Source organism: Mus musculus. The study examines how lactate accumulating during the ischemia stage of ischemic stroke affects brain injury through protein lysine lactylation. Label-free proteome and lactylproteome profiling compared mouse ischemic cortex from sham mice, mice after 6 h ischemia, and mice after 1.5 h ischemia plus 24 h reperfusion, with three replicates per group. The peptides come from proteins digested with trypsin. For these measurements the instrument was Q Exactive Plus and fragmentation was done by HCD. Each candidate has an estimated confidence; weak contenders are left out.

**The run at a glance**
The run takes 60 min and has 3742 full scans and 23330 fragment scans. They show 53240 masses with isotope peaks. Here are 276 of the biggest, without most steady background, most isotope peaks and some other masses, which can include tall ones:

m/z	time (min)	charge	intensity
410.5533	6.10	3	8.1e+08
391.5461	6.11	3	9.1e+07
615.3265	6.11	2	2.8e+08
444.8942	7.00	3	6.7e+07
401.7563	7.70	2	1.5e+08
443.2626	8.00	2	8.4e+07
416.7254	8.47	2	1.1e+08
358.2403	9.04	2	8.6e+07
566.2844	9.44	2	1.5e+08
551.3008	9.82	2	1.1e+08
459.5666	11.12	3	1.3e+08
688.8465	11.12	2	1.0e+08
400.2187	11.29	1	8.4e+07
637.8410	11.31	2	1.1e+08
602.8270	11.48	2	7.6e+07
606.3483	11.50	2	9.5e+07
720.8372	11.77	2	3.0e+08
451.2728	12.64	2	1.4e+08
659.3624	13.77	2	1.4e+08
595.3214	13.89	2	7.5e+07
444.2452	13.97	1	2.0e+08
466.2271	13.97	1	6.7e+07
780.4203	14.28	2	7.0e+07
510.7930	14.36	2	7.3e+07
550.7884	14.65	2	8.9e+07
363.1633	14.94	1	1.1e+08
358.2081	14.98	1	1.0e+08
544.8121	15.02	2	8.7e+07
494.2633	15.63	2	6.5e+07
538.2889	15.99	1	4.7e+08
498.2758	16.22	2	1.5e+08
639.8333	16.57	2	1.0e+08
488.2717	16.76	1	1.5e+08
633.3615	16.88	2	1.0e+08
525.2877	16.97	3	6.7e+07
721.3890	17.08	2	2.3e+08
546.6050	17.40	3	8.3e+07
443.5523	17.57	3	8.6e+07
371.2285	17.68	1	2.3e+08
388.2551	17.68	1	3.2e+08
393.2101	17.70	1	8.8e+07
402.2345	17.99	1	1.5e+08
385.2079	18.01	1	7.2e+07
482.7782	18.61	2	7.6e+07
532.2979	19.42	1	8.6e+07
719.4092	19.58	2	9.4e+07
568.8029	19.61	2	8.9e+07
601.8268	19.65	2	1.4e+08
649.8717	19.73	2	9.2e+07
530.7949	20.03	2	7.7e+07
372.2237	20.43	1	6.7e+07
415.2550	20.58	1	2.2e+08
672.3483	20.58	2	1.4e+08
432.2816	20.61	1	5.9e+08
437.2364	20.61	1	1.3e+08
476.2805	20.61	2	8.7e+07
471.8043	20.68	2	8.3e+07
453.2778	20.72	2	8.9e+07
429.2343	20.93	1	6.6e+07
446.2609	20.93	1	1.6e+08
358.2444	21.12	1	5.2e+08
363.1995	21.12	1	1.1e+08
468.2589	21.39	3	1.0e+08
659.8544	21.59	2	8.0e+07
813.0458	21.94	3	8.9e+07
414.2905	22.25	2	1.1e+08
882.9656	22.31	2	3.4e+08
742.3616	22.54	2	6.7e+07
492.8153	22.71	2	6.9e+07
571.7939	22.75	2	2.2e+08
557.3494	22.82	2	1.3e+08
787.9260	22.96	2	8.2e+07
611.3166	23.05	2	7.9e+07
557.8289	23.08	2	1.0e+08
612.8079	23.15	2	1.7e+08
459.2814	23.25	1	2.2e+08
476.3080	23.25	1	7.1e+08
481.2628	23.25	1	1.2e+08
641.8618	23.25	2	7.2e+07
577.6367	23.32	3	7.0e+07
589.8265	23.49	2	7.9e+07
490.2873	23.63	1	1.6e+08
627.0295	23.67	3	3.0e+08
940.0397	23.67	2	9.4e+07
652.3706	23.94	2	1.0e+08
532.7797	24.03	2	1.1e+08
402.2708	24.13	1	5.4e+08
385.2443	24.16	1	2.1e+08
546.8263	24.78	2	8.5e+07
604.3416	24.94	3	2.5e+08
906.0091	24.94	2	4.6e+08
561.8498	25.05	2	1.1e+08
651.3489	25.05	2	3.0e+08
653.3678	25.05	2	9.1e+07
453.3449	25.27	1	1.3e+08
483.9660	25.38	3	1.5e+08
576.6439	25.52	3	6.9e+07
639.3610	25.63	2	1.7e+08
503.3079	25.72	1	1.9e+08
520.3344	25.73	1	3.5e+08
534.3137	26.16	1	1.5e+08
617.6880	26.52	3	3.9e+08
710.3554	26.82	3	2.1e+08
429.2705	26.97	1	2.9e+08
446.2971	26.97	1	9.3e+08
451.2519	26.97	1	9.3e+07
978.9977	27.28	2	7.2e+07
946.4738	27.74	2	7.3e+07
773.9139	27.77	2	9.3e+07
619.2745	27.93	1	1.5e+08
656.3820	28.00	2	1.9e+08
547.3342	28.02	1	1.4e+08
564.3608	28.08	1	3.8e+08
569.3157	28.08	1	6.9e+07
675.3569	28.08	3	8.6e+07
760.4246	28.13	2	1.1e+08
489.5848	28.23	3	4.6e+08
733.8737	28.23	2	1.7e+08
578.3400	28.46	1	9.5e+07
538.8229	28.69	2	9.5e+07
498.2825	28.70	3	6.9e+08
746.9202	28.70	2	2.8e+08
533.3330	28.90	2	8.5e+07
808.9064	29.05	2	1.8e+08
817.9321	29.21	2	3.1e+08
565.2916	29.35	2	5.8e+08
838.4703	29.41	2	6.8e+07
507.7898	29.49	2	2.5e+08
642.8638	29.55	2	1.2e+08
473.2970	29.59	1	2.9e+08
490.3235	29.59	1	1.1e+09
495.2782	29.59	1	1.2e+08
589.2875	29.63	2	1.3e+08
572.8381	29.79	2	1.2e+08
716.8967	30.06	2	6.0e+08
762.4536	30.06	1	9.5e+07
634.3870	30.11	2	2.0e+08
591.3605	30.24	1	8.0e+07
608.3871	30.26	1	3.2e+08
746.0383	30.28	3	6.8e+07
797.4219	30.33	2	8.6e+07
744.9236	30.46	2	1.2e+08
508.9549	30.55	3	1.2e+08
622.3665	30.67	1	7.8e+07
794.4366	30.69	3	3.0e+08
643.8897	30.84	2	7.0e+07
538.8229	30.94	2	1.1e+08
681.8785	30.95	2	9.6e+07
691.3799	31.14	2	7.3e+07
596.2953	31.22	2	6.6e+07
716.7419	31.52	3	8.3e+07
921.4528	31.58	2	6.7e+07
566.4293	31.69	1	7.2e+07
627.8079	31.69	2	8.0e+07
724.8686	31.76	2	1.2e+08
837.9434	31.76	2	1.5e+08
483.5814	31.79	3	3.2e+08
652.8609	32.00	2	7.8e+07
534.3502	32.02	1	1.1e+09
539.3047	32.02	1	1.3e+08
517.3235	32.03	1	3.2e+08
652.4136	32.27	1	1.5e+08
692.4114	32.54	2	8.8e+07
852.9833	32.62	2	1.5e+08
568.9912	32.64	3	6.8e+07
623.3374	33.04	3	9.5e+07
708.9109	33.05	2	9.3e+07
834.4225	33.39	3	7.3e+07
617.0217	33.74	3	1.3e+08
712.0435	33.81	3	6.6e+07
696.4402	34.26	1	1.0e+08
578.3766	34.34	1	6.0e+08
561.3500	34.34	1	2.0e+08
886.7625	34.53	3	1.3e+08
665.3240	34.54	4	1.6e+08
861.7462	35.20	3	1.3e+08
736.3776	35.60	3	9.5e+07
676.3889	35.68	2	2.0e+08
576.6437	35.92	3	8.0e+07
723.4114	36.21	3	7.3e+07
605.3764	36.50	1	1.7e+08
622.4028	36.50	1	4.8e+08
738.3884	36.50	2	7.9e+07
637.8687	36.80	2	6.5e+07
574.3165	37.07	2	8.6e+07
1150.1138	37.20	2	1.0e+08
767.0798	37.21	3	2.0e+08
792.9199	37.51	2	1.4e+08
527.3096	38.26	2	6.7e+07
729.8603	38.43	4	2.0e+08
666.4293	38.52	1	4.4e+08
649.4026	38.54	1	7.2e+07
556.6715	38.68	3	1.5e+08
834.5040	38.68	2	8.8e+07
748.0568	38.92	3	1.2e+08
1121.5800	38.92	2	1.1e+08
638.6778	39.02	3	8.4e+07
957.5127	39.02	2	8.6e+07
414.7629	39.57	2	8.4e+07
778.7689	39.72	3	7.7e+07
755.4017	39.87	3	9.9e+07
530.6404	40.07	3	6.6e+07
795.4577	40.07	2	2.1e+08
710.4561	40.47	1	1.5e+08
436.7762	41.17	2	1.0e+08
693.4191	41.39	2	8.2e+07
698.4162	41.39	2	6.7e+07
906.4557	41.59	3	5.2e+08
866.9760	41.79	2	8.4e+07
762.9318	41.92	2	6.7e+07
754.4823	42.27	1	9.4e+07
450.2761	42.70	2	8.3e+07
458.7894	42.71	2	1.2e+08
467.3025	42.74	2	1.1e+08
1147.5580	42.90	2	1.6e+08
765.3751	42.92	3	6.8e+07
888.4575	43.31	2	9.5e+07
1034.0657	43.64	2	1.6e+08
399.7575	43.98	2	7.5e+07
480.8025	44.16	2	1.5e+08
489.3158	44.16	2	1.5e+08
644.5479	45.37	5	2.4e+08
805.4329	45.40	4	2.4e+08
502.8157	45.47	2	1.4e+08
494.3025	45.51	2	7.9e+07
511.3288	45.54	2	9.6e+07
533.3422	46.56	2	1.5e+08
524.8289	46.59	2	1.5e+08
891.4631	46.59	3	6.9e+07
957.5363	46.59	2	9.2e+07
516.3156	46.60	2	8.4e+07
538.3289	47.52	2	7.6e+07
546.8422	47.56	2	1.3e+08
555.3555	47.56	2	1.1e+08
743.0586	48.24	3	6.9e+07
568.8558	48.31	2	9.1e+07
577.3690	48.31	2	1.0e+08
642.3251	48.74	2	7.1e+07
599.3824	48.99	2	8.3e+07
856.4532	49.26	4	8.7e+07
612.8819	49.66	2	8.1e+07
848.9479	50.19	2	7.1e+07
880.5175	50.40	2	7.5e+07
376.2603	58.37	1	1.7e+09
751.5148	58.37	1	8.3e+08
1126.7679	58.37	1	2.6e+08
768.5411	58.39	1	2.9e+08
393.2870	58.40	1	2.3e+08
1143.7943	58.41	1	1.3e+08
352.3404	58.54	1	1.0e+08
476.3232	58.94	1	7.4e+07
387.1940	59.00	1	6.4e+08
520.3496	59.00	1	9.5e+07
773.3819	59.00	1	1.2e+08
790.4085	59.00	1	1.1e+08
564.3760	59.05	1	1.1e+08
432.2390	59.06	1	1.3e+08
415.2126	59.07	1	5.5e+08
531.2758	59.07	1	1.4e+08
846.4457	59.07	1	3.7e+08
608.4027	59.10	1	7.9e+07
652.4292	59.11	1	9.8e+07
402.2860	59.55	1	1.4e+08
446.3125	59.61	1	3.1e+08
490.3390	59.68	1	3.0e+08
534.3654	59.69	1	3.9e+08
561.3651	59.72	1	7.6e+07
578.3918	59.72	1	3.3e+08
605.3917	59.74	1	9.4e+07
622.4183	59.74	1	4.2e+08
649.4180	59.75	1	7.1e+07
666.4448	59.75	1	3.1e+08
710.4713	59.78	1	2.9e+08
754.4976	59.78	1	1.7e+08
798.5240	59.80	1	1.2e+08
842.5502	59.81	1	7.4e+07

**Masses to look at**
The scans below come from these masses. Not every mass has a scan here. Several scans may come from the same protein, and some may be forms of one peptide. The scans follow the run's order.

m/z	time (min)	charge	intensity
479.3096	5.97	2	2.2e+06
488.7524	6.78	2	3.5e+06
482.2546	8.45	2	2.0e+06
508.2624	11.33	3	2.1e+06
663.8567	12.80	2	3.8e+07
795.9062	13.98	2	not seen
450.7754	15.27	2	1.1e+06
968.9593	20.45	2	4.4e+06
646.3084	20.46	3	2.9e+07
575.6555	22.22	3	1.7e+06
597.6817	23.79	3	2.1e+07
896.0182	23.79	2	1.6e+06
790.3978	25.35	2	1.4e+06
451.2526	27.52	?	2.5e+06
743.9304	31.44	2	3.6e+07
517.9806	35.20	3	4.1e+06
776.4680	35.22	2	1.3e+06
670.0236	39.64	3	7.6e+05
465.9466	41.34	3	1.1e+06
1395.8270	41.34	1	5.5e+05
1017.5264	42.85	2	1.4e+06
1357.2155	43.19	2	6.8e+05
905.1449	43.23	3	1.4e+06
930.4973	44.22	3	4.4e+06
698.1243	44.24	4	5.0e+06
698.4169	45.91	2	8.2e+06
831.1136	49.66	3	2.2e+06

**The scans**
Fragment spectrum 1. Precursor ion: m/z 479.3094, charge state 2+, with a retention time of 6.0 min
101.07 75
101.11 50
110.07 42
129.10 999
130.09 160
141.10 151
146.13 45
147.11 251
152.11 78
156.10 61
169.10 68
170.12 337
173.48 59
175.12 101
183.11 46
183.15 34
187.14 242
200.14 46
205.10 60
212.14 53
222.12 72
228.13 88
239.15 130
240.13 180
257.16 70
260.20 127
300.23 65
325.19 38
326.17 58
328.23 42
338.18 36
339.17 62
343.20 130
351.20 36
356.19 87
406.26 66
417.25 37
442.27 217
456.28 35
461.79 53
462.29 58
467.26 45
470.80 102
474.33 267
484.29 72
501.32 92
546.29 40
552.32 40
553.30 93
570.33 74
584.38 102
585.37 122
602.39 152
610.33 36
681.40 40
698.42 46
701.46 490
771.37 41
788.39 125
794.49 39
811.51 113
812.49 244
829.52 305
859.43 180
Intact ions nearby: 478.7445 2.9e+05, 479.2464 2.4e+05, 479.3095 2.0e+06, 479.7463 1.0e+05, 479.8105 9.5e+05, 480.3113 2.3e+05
Assignment: KQVQK[+86.0368]LK - 90%
Assigned peaks: 101.07 Imm-Q | 101.11 a1 | 129.10 y1-H2O | 130.09 y1-NH3 | 147.11 y1 | 200.14 int QV-CO | 228.13 int QV | 239.15 b2-H2O | 240.13 b2-NH3 | 257.16 b2 | 260.20 y2 | 300.23 int K[+86.0368]L-CO | 328.23 int K[+86.0368]L | 343.20 int QK[+86.0368] | 406.26 b6++ | 442.27 int VQK[+86.0368] | 456.28 int QK[+86.0368]L | 467.26 b4-NH3 | 470.80 parent-NH3++ | 474.33 y3 | 484.29 b4 | 570.33 int QVQK[+86.0368] | 584.38 y4-H2O | 585.37 y4-NH3 | 602.39 y4 | 681.40 b5-NH3 | 698.42 b5 | 701.46 y5 | 811.51 b6 | 812.49 y6-NH3 | 829.52 y6

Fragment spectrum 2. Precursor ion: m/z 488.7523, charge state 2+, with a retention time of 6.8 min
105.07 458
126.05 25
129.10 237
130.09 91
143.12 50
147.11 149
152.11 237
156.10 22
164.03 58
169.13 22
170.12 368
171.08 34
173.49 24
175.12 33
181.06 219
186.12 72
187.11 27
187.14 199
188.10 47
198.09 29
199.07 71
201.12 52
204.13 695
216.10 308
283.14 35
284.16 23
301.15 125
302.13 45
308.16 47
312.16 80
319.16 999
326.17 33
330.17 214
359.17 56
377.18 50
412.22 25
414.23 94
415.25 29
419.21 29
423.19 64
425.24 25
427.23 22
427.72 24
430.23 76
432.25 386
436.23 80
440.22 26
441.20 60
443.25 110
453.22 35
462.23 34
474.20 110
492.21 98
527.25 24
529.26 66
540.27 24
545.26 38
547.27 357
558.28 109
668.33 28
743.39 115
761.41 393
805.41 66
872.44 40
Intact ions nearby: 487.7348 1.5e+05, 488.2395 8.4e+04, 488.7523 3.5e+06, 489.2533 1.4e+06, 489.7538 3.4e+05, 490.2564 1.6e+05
Assignment: SQK[+86.0368]DIDGK - 90%
Assigned peaks: 129.10 y1-H2O | 130.09 y1-NH3 | 147.11 y1 | 186.12 y2-H2O | 187.11 y2-NH3 | 188.10 a2 | 198.09 b2-H2O | 199.07 b2-NH3 | 204.13 y2 | 216.10 b2 | 301.15 y3-H2O | 302.13 y3-NH3 | 319.16 y3 | 330.17 int K[+86.0368]D | 412.22 b3-H2O | 414.23 y4-H2O | 430.23 b3 | 432.25 y4 | 436.23 y7-H2O++ | 443.25 int K[+86.0368]DI | 527.25 b4-H2O | 529.26 y5-H2O | 545.26 b4 | 547.27 y5 | 558.28 int K[+86.0368]DID | 743.39 y6-H2O | 761.41 y6 | 872.44 y7-NH3

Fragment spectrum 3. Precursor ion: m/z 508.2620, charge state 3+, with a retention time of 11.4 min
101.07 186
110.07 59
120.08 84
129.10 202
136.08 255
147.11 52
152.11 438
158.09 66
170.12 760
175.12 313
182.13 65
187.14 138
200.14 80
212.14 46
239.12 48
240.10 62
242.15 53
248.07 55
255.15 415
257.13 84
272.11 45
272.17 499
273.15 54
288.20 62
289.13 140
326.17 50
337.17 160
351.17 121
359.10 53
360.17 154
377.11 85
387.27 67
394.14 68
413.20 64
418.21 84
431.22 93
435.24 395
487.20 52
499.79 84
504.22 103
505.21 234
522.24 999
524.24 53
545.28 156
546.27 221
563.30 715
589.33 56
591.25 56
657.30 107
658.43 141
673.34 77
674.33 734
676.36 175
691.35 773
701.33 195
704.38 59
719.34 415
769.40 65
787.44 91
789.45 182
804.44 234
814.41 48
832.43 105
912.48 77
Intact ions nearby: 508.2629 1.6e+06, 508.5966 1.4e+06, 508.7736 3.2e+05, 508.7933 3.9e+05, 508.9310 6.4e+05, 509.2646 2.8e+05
Assignment: KC[+57.0215]SEK[+86.0368]LQQYPR - 90%
Assigned peaks: 101.07 Imm-Q | 136.08 Imm-Y | 158.09 y1-NH3 | 175.12 y1 | 242.15 int LQ | 248.07 int C[+57.0215]S | 255.15 y2-NH3 | 257.13 int QQ | 272.11 b2-NH3 | 272.17 y2 | 289.13 b2 | 351.17 b5-H2O++ | 359.10 int C[+57.0215]SE-H2O | 360.17 b5++ | 377.11 int C[+57.0215]SE | 413.20 int SEK[+86.0368]-H2O | 418.21 y3-NH3 | 431.22 int SEK[+86.0368] | 435.24 y3 | 487.20 b4-H2O | 505.21 b4 | 545.28 y4-H2O | 546.27 y4-NH3 | 563.30 y4 | 591.25 int C[+57.0215]SEK[+86.0368] | 674.33 y5-NH3 | 691.35 y5 | 701.33 b5-H2O | 719.34 b5 | 804.44 y6 | 814.41 b6-H2O | 832.43 b6

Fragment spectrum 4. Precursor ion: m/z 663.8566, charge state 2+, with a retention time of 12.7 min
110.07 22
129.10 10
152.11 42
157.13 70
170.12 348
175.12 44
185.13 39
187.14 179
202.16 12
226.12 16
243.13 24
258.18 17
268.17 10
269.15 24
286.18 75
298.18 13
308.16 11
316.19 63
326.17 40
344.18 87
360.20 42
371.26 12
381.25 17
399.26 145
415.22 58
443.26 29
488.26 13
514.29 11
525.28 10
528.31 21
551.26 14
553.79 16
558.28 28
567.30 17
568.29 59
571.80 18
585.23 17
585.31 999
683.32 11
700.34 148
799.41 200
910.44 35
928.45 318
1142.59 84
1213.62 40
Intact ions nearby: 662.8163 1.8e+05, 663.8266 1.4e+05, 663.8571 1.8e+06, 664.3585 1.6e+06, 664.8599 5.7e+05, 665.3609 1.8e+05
Assignment: IAK[+86.0368]EVDPQGQR - 90%
Assigned peaks: 157.13 a2 | 175.12 y1 | 185.13 b2 | 226.12 int PQ | 258.18 int AK[+86.0368]-CO | 286.18 int AK[+86.0368] | 316.19 int K[+86.0368]E-CO | 326.17 int K[+86.0368]E-H2O | 344.18 int K[+86.0368]E | 360.20 y3 | 371.26 a3 | 381.25 b3-H2O | 399.26 b3 | 415.22 int AK[+86.0368]E | 488.26 y4 | 514.29 int AK[+86.0368]EV | 528.31 b4 | 558.28 int K[+86.0368]EVD | 568.29 y5-NH3 | 571.80 y9++ | 585.31 y5 | 683.32 y6-NH3 | 700.34 y6 | 799.41 y7 | 910.44 y8-H2O | 928.45 y8 | 1142.59 y9 | 1213.62 y10

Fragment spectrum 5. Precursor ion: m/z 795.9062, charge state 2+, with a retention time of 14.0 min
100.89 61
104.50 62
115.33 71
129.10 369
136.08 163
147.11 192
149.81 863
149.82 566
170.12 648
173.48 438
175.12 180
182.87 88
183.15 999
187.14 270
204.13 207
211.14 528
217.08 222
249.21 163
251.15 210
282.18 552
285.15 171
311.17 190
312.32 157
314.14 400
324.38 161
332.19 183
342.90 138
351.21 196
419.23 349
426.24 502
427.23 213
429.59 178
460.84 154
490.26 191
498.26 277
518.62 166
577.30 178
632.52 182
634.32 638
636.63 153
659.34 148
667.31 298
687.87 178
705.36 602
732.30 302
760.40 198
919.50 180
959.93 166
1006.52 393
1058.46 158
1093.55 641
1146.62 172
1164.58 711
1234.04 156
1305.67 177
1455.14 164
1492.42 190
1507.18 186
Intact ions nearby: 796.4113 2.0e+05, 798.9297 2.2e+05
Assignment: TDPLASSK[+86.0368]AGSASQGK - 90%
Assigned peaks: 129.10 y1-H2O | 147.11 y1 | 204.13 y2 | 217.08 b2 | 282.18 int PLA | 314.14 b3 | 332.19 y3 | 419.23 y4 | 427.23 b4 | 490.26 y5 | 498.26 b5 | 577.30 y6 | 634.32 y7 | 687.87 y14++ | 705.36 y8 | 919.50 y9 | 1006.52 y10 | 1093.55 y11 | 1164.58 y12

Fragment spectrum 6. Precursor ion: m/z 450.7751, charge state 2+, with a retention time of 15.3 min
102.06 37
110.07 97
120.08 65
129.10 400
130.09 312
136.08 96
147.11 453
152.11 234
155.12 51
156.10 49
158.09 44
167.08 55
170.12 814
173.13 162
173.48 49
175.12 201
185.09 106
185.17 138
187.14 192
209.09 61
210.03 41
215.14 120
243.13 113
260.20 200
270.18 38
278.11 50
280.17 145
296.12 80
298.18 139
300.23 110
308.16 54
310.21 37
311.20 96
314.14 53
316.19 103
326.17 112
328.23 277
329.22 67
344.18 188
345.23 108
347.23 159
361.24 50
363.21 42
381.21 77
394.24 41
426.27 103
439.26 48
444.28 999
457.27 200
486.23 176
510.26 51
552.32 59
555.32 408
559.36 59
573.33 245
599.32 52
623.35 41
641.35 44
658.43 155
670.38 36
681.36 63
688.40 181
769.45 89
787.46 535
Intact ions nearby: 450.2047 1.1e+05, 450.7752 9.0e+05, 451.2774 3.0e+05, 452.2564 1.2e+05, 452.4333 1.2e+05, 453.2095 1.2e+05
Assignment: LK[+86.0368]EPSIK - 45%; else LK[+86.0368]EPSLK - 45%
The sequence fits with Ile and with Leu.
Assigned peaks, assuming the first: 102.06 Imm-E | 129.10 y1-H2O | 130.09 y1-NH3 | 147.11 y1 | 167.08 int PS-H2O | 185.09 int PS | 260.20 y2 | 280.17 int PSI-H2O | 296.12 int EPS-H2O | 298.18 int PSI | 300.23 a2 | 310.21 b2-H2O | 311.20 b2-NH3 | 314.14 int EPS | 316.19 int K[+86.0368]E-CO | 326.17 int K[+86.0368]E-H2O | 328.23 b2 | 329.22 y3-H2O | 344.18 int K[+86.0368]E | 347.23 y3 | 394.24 y6++ | 426.27 y4-H2O | 439.26 b3-H2O | 444.28 y4 | 457.27 b3 | 555.32 y5-H2O | 573.33 y5 | 623.35 b5-H2O | 641.35 b5 | 769.45 y6-H2O | 787.46 y6

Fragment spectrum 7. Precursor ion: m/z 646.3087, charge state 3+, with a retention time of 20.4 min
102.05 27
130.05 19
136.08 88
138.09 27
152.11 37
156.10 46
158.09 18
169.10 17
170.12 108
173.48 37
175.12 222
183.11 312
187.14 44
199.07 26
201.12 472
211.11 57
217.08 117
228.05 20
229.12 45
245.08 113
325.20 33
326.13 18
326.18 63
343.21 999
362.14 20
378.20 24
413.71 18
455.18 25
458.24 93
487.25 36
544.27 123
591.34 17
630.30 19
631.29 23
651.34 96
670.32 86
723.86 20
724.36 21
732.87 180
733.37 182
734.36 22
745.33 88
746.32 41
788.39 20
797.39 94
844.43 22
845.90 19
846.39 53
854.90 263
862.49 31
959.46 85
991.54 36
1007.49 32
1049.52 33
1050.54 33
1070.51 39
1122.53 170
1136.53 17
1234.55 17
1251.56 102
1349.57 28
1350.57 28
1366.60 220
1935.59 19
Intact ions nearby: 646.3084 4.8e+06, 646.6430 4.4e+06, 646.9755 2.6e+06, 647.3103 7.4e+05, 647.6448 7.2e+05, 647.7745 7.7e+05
Assignment: EVDEYK[+86.0368]NFRPDDPAR - 90%
Assigned peaks: 102.05 a1 | 136.08 Imm-Y | 158.09 y1-NH3 | 169.10 int PA | 175.12 y1 | 201.12 a2 | 211.11 b2-H2O | 217.08 int DE-CO | 229.12 b2 | 245.08 int DE | 325.20 y3-H2O | 326.13 b3-H2O | 326.18 y3-NH3 | 343.21 y3 | 378.20 int YK[+86.0368] | 413.71 y7++ | 455.18 b4-H2O | 458.24 y4 | 487.25 y8++ | 544.27 y9++ | 651.34 y10++ | 670.32 y6 | 723.86 y11-H2O++ | 724.36 y11-NH3++ | 732.87 y11++ | 733.37 y11++ iso1 | 788.39 y12-H2O++ | 797.39 y12++ | 845.90 y13-H2O++ | 846.39 b13++ | 854.90 y13++ | 1070.51 y9-NH3

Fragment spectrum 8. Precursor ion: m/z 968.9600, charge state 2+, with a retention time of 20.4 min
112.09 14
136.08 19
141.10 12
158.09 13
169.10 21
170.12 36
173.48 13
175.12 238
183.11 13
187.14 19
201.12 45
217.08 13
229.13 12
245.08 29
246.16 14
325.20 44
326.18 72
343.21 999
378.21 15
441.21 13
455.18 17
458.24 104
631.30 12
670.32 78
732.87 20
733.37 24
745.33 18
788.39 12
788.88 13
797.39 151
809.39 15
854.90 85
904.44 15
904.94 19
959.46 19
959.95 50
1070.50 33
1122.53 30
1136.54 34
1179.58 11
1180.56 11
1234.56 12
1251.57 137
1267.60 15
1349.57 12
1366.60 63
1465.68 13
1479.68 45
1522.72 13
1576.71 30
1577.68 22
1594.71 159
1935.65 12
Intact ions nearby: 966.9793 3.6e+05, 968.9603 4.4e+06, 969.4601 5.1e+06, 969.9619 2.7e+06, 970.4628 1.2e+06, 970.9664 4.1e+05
Same neutral mass as scan 7, in a different charge state and at about the same time. Shared peaks include that scan's y1, y3, y4, y6, y11++, y12++ and y13++.
Assignment: EVDEYK[+86.0368]NFRPDDPAR - 90%
Assigned peaks: 112.09 Imm-R-NH3 | 136.08 Imm-Y | 141.10 int PA-CO | 158.09 y1-NH3 | 169.10 int PA | 175.12 y1 | 201.12 a2 | 217.08 int DE-CO | 229.13 y2-NH3 | 245.08 int DE | 246.16 y2 | 325.20 y3-H2O | 326.18 y3-NH3 | 343.21 y3 | 378.21 int YK[+86.0368] | 441.21 y4-NH3 | 455.18 b4-H2O | 458.24 y4 | 670.32 y6 | 732.87 y11++ | 788.39 y12-H2O++ | 788.88 y12-NH3++ | 797.39 y12++ | 809.39 y7-NH3 | 854.90 y13++ | 904.44 y14++ | 904.94 y14++ iso1 | 959.95 parent-H2O++ | 1070.50 y9-NH3 | 1267.60 b9 | 1479.68 b11 | 1577.68 b12-NH3 | 1594.71 b12

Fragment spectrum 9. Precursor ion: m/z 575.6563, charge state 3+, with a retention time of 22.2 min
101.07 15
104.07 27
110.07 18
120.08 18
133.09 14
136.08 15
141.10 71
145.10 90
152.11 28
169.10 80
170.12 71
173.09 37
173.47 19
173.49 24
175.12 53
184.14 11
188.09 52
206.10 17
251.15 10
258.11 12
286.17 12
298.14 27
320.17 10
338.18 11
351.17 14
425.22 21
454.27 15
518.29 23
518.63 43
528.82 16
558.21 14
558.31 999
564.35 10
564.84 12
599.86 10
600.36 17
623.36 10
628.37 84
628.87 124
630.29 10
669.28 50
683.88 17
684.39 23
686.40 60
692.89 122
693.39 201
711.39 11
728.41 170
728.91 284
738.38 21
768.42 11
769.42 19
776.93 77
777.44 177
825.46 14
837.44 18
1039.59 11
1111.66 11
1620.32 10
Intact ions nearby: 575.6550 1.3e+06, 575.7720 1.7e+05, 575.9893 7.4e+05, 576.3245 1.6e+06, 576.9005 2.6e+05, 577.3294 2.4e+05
Assignment: TAPAEGAAK[+86.0368]RPPGLFR - 90%
Assigned peaks: 120.08 Imm-F | 145.10 a2 | 173.09 b2 | 175.12 y1 | 258.11 int AEG | 298.14 int PAE | 518.29 y14+++ | 518.63 y14+++ iso1 | 528.82 y8++ | 599.86 y10++ | 628.37 y11++ | 628.87 y11++ iso1 | 683.88 y12-H2O++ | 684.39 y12-H2O++ iso1 | 686.40 y6 | 692.89 y12++ | 693.39 y12++ iso1 | 728.41 y13++ | 728.91 y13++ iso1 | 768.42 y14-NH3++ | 776.93 y14++

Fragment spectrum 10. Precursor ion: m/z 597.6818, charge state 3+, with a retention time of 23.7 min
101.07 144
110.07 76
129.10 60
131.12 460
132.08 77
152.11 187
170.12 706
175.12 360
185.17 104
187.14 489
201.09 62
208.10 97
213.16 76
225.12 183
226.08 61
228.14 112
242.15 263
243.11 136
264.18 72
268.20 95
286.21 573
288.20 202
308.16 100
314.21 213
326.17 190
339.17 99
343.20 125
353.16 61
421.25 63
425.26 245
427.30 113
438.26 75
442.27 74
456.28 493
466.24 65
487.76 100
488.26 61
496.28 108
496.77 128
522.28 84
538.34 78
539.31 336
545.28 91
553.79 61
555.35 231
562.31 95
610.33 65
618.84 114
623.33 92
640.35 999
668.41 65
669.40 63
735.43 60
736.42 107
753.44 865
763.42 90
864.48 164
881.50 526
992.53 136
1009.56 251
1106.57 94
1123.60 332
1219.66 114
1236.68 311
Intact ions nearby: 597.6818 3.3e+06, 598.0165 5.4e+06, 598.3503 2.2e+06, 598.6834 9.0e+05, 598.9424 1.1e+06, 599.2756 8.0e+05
Assignment: LQK[+86.0368]VLNQQLTNHIR - 90%
Assigned peaks: 101.07 Imm-Q | 110.07 Imm-H | 175.12 y1 | 185.17 int VL-CO | 213.16 int VL | 225.12 b2-NH3 | 228.14 int LN | 242.15 b2 | 243.11 int NQ | 286.21 int K[+86.0368]V-CO | 288.20 y2 | 314.21 int K[+86.0368]V | 343.20 int QK[+86.0368] | 353.16 int TNH | 425.26 y3 | 427.30 int K[+86.0368]VL | 442.27 int QK[+86.0368]V | 456.28 b3 | 466.24 int LTNH | 496.28 y8-H2O++ | 496.77 y8-NH3++ | 522.28 y4-NH3 | 539.31 y4 | 553.79 y9-NH3++ | 555.35 b4 | 562.31 y9++ | 610.33 y10-NH3++ | 618.84 y10++ | 623.33 y5-NH3 | 640.35 y5 | 735.43 y6-H2O | 736.42 y6-NH3 | 753.44 y6 | 864.48 y7-NH3 | 881.50 y7 | 992.53 y8-NH3 | 1009.56 y8 | 1106.57 y9-NH3 | 1123.60 y9 | 1219.66 y10-NH3 | 1236.68 y10

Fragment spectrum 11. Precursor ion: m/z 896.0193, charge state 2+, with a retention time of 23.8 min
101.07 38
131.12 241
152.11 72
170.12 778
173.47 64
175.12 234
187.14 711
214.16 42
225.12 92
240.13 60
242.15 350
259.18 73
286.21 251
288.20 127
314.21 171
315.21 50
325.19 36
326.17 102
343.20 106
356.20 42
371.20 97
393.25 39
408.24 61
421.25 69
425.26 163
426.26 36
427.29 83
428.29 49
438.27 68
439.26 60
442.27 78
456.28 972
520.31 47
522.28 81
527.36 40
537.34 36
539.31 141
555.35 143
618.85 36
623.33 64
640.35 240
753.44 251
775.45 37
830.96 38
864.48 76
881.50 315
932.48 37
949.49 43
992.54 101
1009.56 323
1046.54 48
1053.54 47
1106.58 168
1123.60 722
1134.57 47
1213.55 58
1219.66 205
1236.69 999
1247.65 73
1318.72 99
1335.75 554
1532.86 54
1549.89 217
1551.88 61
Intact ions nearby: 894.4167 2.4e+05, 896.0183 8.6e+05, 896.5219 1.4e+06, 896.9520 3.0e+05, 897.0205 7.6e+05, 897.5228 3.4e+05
Same neutral mass as scan 10, in a different charge state and at about the same time. Shared peaks include scan 10's y4, y5, y6, y7, y8, y9, y10 and y10++.
Assignment: LQK[+86.0368]VLNQQLTNHIR - 90%
Assigned peaks: 101.07 Imm-Q | 175.12 y1 | 214.16 a2 | 225.12 b2-NH3 | 242.15 b2 | 286.21 int K[+86.0368]V-CO | 288.20 y2 | 314.21 int K[+86.0368]V | 343.20 int QK[+86.0368] | 408.24 y3-NH3 | 427.29 int K[+86.0368]VL | 428.29 a3 | 438.27 b3-H2O | 439.26 b3-NH3 | 442.27 int QK[+86.0368]V | 456.28 b3 | 522.28 y4-NH3 | 537.34 b4-H2O | 539.31 y4 | 555.35 b4 | 618.85 y10++ | 623.33 y5-NH3 | 640.35 y5 | 753.44 y6 | 775.45 y12++ | 830.96 y13-NH3++ | 864.48 y7-NH3 | 881.50 y7 | 992.54 y8-NH3 | 1009.56 y8 | 1106.58 y9-NH3 | 1123.60 y9 | 1219.66 y10-NH3 | 1236.69 y10 | 1318.72 y11-NH3 | 1335.75 y11 | 1532.86 y12-NH3 | 1549.89 y12

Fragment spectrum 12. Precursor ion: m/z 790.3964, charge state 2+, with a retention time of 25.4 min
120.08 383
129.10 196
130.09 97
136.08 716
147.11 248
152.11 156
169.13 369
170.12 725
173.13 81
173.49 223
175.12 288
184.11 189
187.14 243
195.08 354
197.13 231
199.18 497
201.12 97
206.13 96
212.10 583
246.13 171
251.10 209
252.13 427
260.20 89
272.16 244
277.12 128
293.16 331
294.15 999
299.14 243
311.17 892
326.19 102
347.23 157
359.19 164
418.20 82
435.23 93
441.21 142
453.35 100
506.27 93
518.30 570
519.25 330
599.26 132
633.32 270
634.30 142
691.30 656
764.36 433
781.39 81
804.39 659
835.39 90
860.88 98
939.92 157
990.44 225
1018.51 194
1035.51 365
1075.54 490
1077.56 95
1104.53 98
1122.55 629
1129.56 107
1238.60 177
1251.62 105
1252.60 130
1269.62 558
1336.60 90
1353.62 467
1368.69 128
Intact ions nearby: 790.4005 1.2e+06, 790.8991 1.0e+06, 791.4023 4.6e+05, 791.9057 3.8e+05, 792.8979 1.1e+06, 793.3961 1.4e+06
Assignment: NPVFSGK[+86.0368]MDGNSLK - 90%
Assigned peaks: 120.08 Imm-F | 129.10 y1-H2O | 130.09 y1-NH3 | 147.11 y1 | 169.13 int PV-CO | 173.13 int SL-CO | 184.11 a2 | 195.08 b2-NH3 | 197.13 int PV | 201.12 int SL | 212.10 b2 | 260.20 y2 | 272.16 int GK[+86.0368] | 293.16 b3-H2O | 294.15 b3-NH3 | 311.17 b3 | 347.23 y3 | 359.19 int SGK[+86.0368] | 441.21 b4-NH3 | 506.27 int FSGK[+86.0368] | 518.30 y5 | 633.32 y6 | 764.36 y7 | 781.39 parent-H2O++ | 1035.51 y9 | 1104.53 y10-H2O | 1122.55 y10 | 1251.62 y11-H2O | 1252.60 y11-NH3 | 1269.62 y11 | 1368.69 y12

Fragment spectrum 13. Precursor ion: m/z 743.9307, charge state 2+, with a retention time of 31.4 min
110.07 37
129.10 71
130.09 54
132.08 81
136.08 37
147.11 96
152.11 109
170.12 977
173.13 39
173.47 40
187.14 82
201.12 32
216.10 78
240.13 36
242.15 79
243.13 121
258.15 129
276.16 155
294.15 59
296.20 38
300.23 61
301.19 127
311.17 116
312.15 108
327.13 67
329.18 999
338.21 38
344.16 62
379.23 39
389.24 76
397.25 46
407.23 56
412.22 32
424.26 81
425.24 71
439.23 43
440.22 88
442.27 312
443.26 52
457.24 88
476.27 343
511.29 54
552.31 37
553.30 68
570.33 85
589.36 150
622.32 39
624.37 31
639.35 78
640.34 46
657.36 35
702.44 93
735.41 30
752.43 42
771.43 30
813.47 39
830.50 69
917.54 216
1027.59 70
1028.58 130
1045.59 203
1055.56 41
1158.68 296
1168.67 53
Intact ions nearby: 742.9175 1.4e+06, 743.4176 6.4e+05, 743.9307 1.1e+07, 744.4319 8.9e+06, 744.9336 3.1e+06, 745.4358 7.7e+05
Assignment: NK[+86.0368]LQSQLLSIEK - 90%
Assigned peaks: 129.10 y1-H2O | 130.09 y1-NH3 | 147.11 y1 | 173.13 int LS-CO | 201.12 int LS | 216.10 int QS | 242.15 int LQ | 243.13 int IE | 258.15 y2-H2O | 276.16 y2 | 301.19 a2 | 311.17 b2-H2O | 312.15 b2-NH3 | 329.18 b2 | 344.16 int QSQ | 389.24 y3 | 424.26 b3-H2O | 425.24 b3-NH3 | 442.27 b3 | 457.24 int LQSQ | 476.27 y4 | 552.31 b4-H2O | 553.30 b4-NH3 | 570.33 b4 | 589.36 y5 | 639.35 b5-H2O | 657.36 b5 | 702.44 y6 | 813.47 y7-NH3 | 830.50 y7 | 917.54 y8 | 1027.59 y9-H2O | 1045.59 y9 | 1158.68 y10

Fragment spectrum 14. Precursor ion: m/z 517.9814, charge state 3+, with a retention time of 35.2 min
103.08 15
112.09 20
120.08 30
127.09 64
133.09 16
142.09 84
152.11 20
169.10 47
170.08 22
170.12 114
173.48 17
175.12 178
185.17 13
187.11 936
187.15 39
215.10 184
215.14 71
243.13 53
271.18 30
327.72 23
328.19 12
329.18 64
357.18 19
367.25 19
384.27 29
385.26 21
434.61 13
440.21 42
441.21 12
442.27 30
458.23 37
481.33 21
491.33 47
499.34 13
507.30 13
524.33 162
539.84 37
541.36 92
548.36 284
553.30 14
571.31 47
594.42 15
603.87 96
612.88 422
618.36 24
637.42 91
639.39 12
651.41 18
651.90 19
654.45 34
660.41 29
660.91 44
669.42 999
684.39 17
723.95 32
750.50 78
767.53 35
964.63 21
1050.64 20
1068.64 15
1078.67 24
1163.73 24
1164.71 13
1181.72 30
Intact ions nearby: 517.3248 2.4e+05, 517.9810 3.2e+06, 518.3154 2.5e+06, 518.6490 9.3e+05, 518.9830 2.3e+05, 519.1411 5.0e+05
Assignment: DVLENK[+86.0368]LLPLRR - 90%
Assigned peaks: 112.09 Imm-R-NH3 | 175.12 y1 | 187.11 a2 | 215.10 b2 | 215.14 int LE-CO | 243.13 int LE | 271.18 y4++ | 327.72 y5++ | 328.19 b3 | 329.18 int NK[+86.0368] | 357.18 int LEN | 367.25 int PLR | 384.27 y6++ | 440.21 int ENK[+86.0368]-H2O | 442.27 int NK[+86.0368]L | 458.23 int ENK[+86.0368] | 491.33 y7++ | 524.33 y4-NH3 | 539.84 y8-NH3++ | 541.36 y4 | 548.36 y8++ | 571.31 int LENK[+86.0368] | 603.87 y9-H2O++ | 612.88 y9++ | 637.42 y5-NH3 | 654.45 y5 | 660.41 y10-H2O++ | 660.91 y10-NH3++ | 669.42 y10++ | 750.50 y6-NH3 | 767.53 y6 | 964.63 y7-NH3 | 1078.67 y8-NH3

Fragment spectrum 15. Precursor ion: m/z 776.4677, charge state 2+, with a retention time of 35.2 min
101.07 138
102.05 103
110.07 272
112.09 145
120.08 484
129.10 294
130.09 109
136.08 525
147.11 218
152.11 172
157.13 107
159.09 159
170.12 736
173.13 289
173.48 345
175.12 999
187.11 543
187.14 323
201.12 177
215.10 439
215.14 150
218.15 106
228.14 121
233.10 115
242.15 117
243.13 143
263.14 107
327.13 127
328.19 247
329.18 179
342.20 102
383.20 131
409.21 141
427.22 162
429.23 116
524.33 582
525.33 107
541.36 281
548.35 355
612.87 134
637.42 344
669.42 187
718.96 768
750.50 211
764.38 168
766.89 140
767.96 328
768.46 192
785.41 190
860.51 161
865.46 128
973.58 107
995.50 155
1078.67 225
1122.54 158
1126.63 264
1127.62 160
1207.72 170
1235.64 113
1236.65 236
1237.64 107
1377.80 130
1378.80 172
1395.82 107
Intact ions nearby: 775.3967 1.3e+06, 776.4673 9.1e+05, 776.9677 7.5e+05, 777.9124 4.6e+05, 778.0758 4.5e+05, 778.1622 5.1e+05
The same neutral mass as scan 14, at another charge and at about the same time. Shared peaks include that scan's b2, b3, y1, y4, y8++, y9++ and y10++.
Assignment: DVLENK[+86.0368]LLPLRR - 90%
Assigned peaks: 102.05 Imm-E | 112.09 Imm-R-NH3 | 175.12 y1 | 187.11 a2 | 215.10 b2 | 215.14 int LE-CO | 243.13 int LE | 328.19 b3 | 329.18 int NK[+86.0368] | 342.20 int VLE | 524.33 y4-NH3 | 541.36 y4 | 548.35 y8++ | 612.87 y9++ | 637.42 y5-NH3 | 669.42 y10++ | 718.96 y11++ | 750.50 y6-NH3 | 785.41 b6 | 1078.67 y8-NH3 | 1207.72 y9-NH3 | 1377.80 b11 | 1378.80 b11 iso1

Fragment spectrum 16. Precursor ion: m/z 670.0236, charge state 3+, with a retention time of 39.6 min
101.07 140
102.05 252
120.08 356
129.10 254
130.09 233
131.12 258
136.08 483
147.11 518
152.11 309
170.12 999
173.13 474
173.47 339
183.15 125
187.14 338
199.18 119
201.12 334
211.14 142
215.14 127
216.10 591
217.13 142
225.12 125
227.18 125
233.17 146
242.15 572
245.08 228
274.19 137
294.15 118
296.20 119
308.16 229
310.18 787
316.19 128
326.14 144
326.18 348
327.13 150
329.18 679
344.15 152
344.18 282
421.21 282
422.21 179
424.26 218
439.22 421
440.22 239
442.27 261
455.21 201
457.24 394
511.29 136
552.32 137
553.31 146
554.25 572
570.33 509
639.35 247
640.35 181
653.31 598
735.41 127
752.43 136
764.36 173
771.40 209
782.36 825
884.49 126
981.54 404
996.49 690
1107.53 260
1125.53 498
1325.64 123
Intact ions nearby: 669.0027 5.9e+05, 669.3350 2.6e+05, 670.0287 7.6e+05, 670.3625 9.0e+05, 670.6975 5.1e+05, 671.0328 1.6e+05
Assignment: LQSQLLSIEK[+86.0368]EVDEYK - 90%
Assigned peaks: 101.07 Imm-Q | 102.05 Imm-E | 129.10 y1-H2O | 130.09 y1-NH3 | 136.08 Imm-Y | 147.11 y1 | 173.13 int LS-CO | 199.18 int LL-CO | 201.12 int LS | 216.10 int QS | 225.12 b2-NH3 | 227.18 int LL | 242.15 b2 | 245.08 int DE | 310.18 y2 | 316.19 int EK[+86.0368]-CO | 326.14 int EVD-H2O | 329.18 b3 | 344.15 int EVD | 344.18 int EK[+86.0368] | 421.21 y3-H2O | 439.22 y3 | 440.22 b4-NH3 | 442.27 int SQLL | 457.24 b4 | 552.32 b5-H2O | 554.25 y4 | 570.33 b5 | 653.31 y5 | 752.43 b7-H2O | 782.36 y6 | 996.49 y7 | 1125.53 y8 | 1325.64 y10

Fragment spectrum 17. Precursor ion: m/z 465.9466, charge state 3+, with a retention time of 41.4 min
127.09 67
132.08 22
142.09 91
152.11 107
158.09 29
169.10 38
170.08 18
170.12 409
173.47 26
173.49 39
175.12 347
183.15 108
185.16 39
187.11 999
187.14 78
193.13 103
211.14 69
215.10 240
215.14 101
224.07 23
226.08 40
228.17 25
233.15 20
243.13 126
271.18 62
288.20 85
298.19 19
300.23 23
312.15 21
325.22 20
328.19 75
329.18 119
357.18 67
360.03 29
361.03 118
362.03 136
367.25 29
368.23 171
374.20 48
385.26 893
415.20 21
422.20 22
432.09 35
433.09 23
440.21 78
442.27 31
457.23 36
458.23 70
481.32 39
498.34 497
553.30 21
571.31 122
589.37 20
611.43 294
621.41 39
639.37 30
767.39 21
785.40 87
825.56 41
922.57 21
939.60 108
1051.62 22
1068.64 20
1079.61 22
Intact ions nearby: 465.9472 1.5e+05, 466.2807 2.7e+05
Relative to scan 15, this peptide measures about 156.10 Da lighter. The peaks in common include scan 15's b2, b3, b6 and y1. Moved by the same mass: scan 15's y4 to 385.26 (y3 here).
Assignment: DVLENK[+86.0368]LLPLR - 90%
Assigned peaks: 158.09 y1-NH3 | 175.12 y1 | 183.15 int LP-CO | 187.11 a2 | 193.13 y3++ | 211.14 int LP | 215.10 b2 | 215.14 int LE-CO | 243.13 int LE | 271.18 y2-NH3 | 288.20 y2 | 328.19 b3 | 329.18 int NK[+86.0368] | 357.18 int LEN | 367.25 y3-H2O | 368.23 y3-NH3 | 385.26 y3 | 442.27 int NK[+86.0368]L | 457.23 b4 | 481.32 y4-NH3 | 498.34 y4 | 571.31 int LENK[+86.0368] | 611.43 y5 | 767.39 b6-H2O | 785.40 b6 | 825.56 y6 | 922.57 y7-NH3 | 939.60 y7 | 1051.62 y8-NH3 | 1068.64 y8

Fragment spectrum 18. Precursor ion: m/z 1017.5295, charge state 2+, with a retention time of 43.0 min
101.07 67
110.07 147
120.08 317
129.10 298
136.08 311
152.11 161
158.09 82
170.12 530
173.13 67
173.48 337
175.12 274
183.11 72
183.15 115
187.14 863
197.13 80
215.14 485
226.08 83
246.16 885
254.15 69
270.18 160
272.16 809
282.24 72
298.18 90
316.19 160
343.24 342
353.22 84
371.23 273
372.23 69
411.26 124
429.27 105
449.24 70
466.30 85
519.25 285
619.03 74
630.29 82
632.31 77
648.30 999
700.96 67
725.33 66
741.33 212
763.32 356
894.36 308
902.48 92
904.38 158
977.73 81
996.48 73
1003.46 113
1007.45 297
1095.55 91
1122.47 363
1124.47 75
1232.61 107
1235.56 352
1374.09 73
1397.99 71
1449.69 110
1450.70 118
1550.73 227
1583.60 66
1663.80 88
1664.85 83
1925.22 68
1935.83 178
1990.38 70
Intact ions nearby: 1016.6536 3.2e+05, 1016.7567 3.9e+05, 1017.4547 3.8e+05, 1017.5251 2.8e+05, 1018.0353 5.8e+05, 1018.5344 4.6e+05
Assignment: TIGVITK[+86.0368]LDLMDEGTDAR - 90%
Assigned peaks: 158.09 y1-NH3 | 175.12 y1 | 187.14 a2 | 197.13 b2-H2O | 215.14 b2 | 246.16 y2 | 254.15 b3-H2O | 270.18 int IGV | 272.16 b3 | 298.18 int TK[+86.0368]-H2O | 316.19 int TK[+86.0368] | 343.24 a4 | 353.22 b4-H2O | 371.23 b4 | 411.26 int ITK[+86.0368]-H2O | 429.27 int ITK[+86.0368] | 519.25 y5 | 630.29 y6-H2O | 648.30 y6 | 763.32 y7 | 894.36 y8 | 1007.45 y9 | 1122.47 y10 | 1235.56 y11 | 1449.69 y12 | 1450.70 y12 iso1 | 1550.73 y13

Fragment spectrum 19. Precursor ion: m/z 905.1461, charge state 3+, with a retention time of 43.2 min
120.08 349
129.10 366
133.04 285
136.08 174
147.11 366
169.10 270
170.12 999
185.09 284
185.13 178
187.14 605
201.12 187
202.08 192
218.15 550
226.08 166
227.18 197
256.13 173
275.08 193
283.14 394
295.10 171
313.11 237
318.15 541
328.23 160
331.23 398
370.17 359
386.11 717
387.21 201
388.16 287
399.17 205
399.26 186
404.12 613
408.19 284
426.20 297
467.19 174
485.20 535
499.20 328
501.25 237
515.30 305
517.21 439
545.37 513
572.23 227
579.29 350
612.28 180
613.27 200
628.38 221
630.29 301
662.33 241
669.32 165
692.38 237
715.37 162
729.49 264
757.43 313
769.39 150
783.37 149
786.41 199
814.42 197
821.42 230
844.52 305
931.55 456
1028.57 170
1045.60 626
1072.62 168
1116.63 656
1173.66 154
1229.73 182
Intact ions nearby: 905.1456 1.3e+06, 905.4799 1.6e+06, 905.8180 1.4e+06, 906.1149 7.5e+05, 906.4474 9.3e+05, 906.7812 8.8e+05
Assignment: ENC[+57.0215]LILAVSPANSDLANSDALK[+86.0368]IAK - 90%
Assigned peaks: 129.10 y1-H2O | 133.04 Imm-C(cam) | 147.11 y1 | 201.12 y2-NH3 | 218.15 y2 | 226.08 b2-H2O | 256.13 int SPA | 283.14 int PAN | 331.23 y3 | 370.17 int SPAN | 386.11 b3-H2O | 387.21 int C[+57.0215]LI | 399.26 int ALK[+86.0368] | 404.12 b3 | 485.20 int PANSD | 499.20 b4-H2O | 517.21 b4 | 545.37 y4 | 612.28 b5-H2O | 613.27 b5-NH3 | 630.29 b5 | 729.49 y6 | 814.42 b7 | 844.52 y7 | 931.55 y8 | 1028.57 y9-NH3 | 1045.60 y9 | 1116.63 y10 | 1229.73 y11

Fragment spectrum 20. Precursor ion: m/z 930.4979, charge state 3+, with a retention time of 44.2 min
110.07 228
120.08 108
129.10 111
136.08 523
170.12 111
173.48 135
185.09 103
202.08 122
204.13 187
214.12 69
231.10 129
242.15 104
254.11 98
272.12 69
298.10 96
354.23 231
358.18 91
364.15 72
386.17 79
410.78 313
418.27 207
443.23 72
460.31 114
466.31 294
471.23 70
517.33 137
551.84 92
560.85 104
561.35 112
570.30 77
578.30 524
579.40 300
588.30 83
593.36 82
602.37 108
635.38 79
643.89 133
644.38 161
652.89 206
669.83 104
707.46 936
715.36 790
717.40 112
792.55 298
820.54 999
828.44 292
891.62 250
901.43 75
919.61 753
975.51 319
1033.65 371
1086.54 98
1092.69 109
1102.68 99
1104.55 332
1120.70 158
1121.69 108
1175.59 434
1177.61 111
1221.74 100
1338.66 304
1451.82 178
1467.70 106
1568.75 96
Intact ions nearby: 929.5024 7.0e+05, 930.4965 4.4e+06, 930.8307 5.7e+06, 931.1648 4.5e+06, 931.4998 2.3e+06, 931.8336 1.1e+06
Assignment: RPLVLQLVNSTTEYAEFLHC[+57.0215]K[+86.0368]GK - 90%
Assigned peaks: 110.07 Imm-H | 120.08 Imm-F | 129.10 y1-H2O | 136.08 Imm-Y | 202.08 int NS | 204.13 y2 | 214.12 int VN | 231.10 int TE | 242.15 int LQ | 298.10 int HC[+57.0215] | 354.23 b6++ | 358.18 y5++ | 364.15 int EYA | 410.78 b7++ | 418.27 y3 | 460.31 b8++ | 466.31 b4 | 517.33 b9++ | 551.84 b10-H2O++ | 560.85 b10++ | 561.35 b10++ iso1 | 578.30 y4 | 579.40 b5 | 588.30 y9++ | 602.37 b11-H2O++ | 652.89 b12-H2O++ | 669.83 y10++ | 707.46 b6 | 715.36 y5 | 792.55 a7 | 820.54 b7 | 828.44 y6 | 891.62 a8 | 919.61 b8 | 975.51 y7 | 1033.65 b9 | 1086.54 y8-H2O | 1102.68 b10-H2O | 1104.55 y8 | 1175.59 y9 | 1177.61 b20-H2O++ | 1221.74 b11 | 1338.66 y10 | 1451.82 b13 | 1467.70 y11 | 1568.75 y12

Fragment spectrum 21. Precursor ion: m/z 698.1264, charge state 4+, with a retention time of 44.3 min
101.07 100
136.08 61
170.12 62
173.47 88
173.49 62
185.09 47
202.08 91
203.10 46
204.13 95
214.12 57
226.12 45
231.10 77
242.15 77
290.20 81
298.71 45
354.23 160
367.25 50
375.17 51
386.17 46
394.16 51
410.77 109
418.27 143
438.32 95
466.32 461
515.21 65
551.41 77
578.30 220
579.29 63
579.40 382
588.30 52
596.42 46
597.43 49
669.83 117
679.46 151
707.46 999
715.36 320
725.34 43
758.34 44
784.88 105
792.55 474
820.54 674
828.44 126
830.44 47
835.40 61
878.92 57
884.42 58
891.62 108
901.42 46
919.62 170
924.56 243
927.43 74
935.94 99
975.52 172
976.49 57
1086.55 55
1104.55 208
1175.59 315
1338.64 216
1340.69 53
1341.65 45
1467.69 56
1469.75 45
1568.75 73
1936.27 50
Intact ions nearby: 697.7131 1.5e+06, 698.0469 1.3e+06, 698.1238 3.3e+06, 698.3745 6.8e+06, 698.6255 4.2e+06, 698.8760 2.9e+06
Same neutral mass as scan 20, in a different charge state and at about the same time. The peaks in common include scan 20's y7, y8, y9, y9++, y10, y10++, y11 and y12.
Assignment: RPLVLQLVNSTTEYAEFLHC[+57.0215]K[+86.0368]GK - 90%
Assigned peaks: 101.07 Imm-Q | 136.08 Imm-Y | 185.09 int TT-H2O | 202.08 int NS | 203.10 int TT | 204.13 y2 | 214.12 int VN | 231.10 int TE | 242.15 int LQ | 290.20 b5++ | 354.23 b6++ | 367.25 b3 | 375.17 int C[+57.0215]K[+86.0368] | 394.16 int TEY | 410.77 b7++ | 418.27 y3 | 438.32 a4 | 466.32 b4 | 551.41 a5 | 578.30 y4 | 579.29 y9-H2O++ | 579.40 b5 | 588.30 y9++ | 669.83 y10++ | 679.46 a6 | 707.46 b6 | 715.36 y5 | 725.34 y11-H2O++ | 784.88 y12++ | 792.55 a7 | 820.54 b7 | 828.44 y6 | 835.40 y13++ | 878.92 y14++ | 891.62 a8 | 919.62 b8 | 927.43 y15-NH3++ | 935.94 y15++ | 975.52 y7 | 1086.55 y8-H2O | 1104.55 y8 | 1175.59 y9 | 1338.64 y10 | 1467.69 y11 | 1568.75 y12

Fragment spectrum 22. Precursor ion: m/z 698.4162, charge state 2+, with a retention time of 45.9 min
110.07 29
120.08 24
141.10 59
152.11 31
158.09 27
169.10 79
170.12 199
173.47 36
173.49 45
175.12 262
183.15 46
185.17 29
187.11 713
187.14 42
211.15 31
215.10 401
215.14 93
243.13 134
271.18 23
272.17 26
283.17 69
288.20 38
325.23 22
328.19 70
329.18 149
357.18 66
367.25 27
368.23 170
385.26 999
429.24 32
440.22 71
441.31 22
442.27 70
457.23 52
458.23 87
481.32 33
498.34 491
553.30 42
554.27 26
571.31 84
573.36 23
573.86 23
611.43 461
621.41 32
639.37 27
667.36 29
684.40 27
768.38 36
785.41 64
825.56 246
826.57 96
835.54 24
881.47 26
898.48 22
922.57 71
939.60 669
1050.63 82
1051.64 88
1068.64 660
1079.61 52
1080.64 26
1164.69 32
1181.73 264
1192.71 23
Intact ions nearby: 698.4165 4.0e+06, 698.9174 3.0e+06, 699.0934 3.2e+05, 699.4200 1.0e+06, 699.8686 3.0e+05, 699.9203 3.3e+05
Same neutral mass as scan 17, in a different charge state, but 5 min later. The peaks in common include that scan's y1, y2, y3, y4, y5, y6, y7 and y8.
Assignment: DVLENK[+86.0368]LLPLR - 90%
Assigned peaks: 158.09 y1-NH3 | 175.12 y1 | 183.15 int LP-CO | 187.11 a2 | 211.15 int LP | 215.10 b2 | 215.14 int LE-CO | 243.13 int LE | 271.18 y2-NH3 | 288.20 y2 | 328.19 b3 | 329.18 int NK[+86.0368] | 357.18 int LEN | 367.25 y3-H2O | 368.23 y3-NH3 | 385.26 y3 | 429.24 a4 | 440.22 int ENK[+86.0368]-H2O | 442.27 int NK[+86.0368]L | 457.23 b4 | 458.23 int ENK[+86.0368] | 481.32 y4-NH3 | 498.34 y4 | 571.31 int LENK[+86.0368] | 611.43 y5 | 768.38 b6-NH3 | 785.41 b6 | 825.56 y6 | 898.48 b7 | 922.57 y7-NH3 | 939.60 y7 | 1050.63 y8-H2O | 1051.64 y8-H2O iso1 | 1068.64 y8 | 1181.73 y9

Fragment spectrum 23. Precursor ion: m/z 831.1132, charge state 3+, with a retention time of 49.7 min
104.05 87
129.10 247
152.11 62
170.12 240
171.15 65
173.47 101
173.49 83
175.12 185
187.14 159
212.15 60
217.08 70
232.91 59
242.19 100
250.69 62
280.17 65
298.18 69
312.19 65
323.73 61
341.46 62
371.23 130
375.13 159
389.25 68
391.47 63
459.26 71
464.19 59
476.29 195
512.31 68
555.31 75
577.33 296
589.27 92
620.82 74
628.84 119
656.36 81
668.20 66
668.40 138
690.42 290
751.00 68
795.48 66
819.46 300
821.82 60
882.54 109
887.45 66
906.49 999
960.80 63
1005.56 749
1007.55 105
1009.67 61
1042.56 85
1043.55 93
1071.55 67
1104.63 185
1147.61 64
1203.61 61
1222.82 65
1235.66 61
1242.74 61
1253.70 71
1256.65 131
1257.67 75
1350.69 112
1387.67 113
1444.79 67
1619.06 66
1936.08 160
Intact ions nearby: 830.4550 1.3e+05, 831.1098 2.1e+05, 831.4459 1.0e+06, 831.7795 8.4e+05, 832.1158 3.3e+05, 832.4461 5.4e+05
Assignment: LKEPSIK[+86.0368]C[+57.0215]VDMVVSELTSTIR - 90%
Assigned peaks: 104.05 Imm-M | 175.12 y1 | 217.08 int SE | 242.19 b2 | 280.17 y5-H2O++ | 298.18 int PSI | 371.23 b3 | 375.13 int C[+57.0215]VD | 389.25 y3 | 459.26 y4-NH3 | 476.29 y4 | 555.31 b5 | 577.33 y5 | 589.27 int K[+86.0368]C[+57.0215]VD | 628.84 b10++ | 668.40 b6 | 690.42 y6 | 819.46 y7 | 882.54 b7 | 906.49 y8 | 1005.56 y9 | 1042.56 b8 | 1104.63 y10 | 1235.66 y11 | 1256.65 b10 | 1350.69 y12 | 1387.67 b11

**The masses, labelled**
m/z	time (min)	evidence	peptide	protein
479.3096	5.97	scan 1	KQVQK[+86.0368]LK	a variant or close relative of Dnm1
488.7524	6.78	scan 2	SQK[+86.0368]DIDGK	Dnm1 (or a close relative)
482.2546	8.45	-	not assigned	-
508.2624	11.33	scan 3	KC[+57.0215]SEK[+86.0368]LQQYPR	a variant or close relative of Dnm1
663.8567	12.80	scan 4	IAK[+86.0368]EVDPQGQR	Dnm1
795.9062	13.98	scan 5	TDPLASSK[+86.0368]AGSASQGK	Gprin1
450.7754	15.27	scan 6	LK[+86.0368]EPSIK (I or L uncertain)	a variant or close relative of Dnm1
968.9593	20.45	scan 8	EVDEYK[+86.0368]NFRPDDPAR	Dnm1
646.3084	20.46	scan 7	EVDEYK[+86.0368]NFRPDDPAR	Dnm1
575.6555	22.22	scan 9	TAPAEGAAK[+86.0368]RPPGLFR	Gprin1
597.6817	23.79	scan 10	LQK[+86.0368]VLNQQLTNHIR	Dnm1 (or a close relative)
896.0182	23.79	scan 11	LQK[+86.0368]VLNQQLTNHIR	Dnm1 (or a close relative)
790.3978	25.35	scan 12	NPVFSGK[+86.0368]MDGNSLK	Gprin1
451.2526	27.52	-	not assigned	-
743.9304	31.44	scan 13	NK[+86.0368]LQSQLLSIEK	Dnm1
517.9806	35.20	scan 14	DVLENK[+86.0368]LLPLRR	Dnm1 (or a close relative)
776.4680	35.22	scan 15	DVLENK[+86.0368]LLPLRR	Dnm1 (or a close relative)
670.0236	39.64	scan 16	LQSQLLSIEK[+86.0368]EVDEYK	Dnm1
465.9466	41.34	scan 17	DVLENK[+86.0368]LLPLR	Dnm1 (or a close relative)
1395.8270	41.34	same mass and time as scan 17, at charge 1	DVLENK[+86.0368]LLPLR	Dnm1 (or a close relative)
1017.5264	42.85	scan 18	TIGVITK[+86.0368]LDLMDEGTDAR	Dnm1 (or a close relative)
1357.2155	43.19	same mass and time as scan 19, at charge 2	ENC[+57.0215]LILAVSPANSDLANSDALK[+86.0368]IAK	Dnm1
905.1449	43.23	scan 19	ENC[+57.0215]LILAVSPANSDLANSDALK[+86.0368]IAK	Dnm1
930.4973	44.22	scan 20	RPLVLQLVNSTTEYAEFLHC[+57.0215]K[+86.0368]GK	Dnm1
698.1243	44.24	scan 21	RPLVLQLVNSTTEYAEFLHC[+57.0215]K[+86.0368]GK	Dnm1
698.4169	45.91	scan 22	DVLENK[+86.0368]LLPLR	Dnm1 (or a close relative)
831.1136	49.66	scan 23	LKEPSIK[+86.0368]C[+57.0215]VDMVVSELTSTIR	a variant or close relative of Dnm1

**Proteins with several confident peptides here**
- Scans 1, 2, 3, 4, 6, 7, 8, 10, 11, 13, 14, 15, 16, 17, 18, 19, 20, 21, 22 and 23: 15 peptides of Dynamin-1 (Dnm1, P39053) or of its close relatives.
- Scans 5, 9 and 12: 3 peptides of G protein-regulated inducer of neurite outgrowth 1 (Gprin1, Q3UNH4). These scans cover residues 99-112, 475-490 and 897-912 of its 932 residues.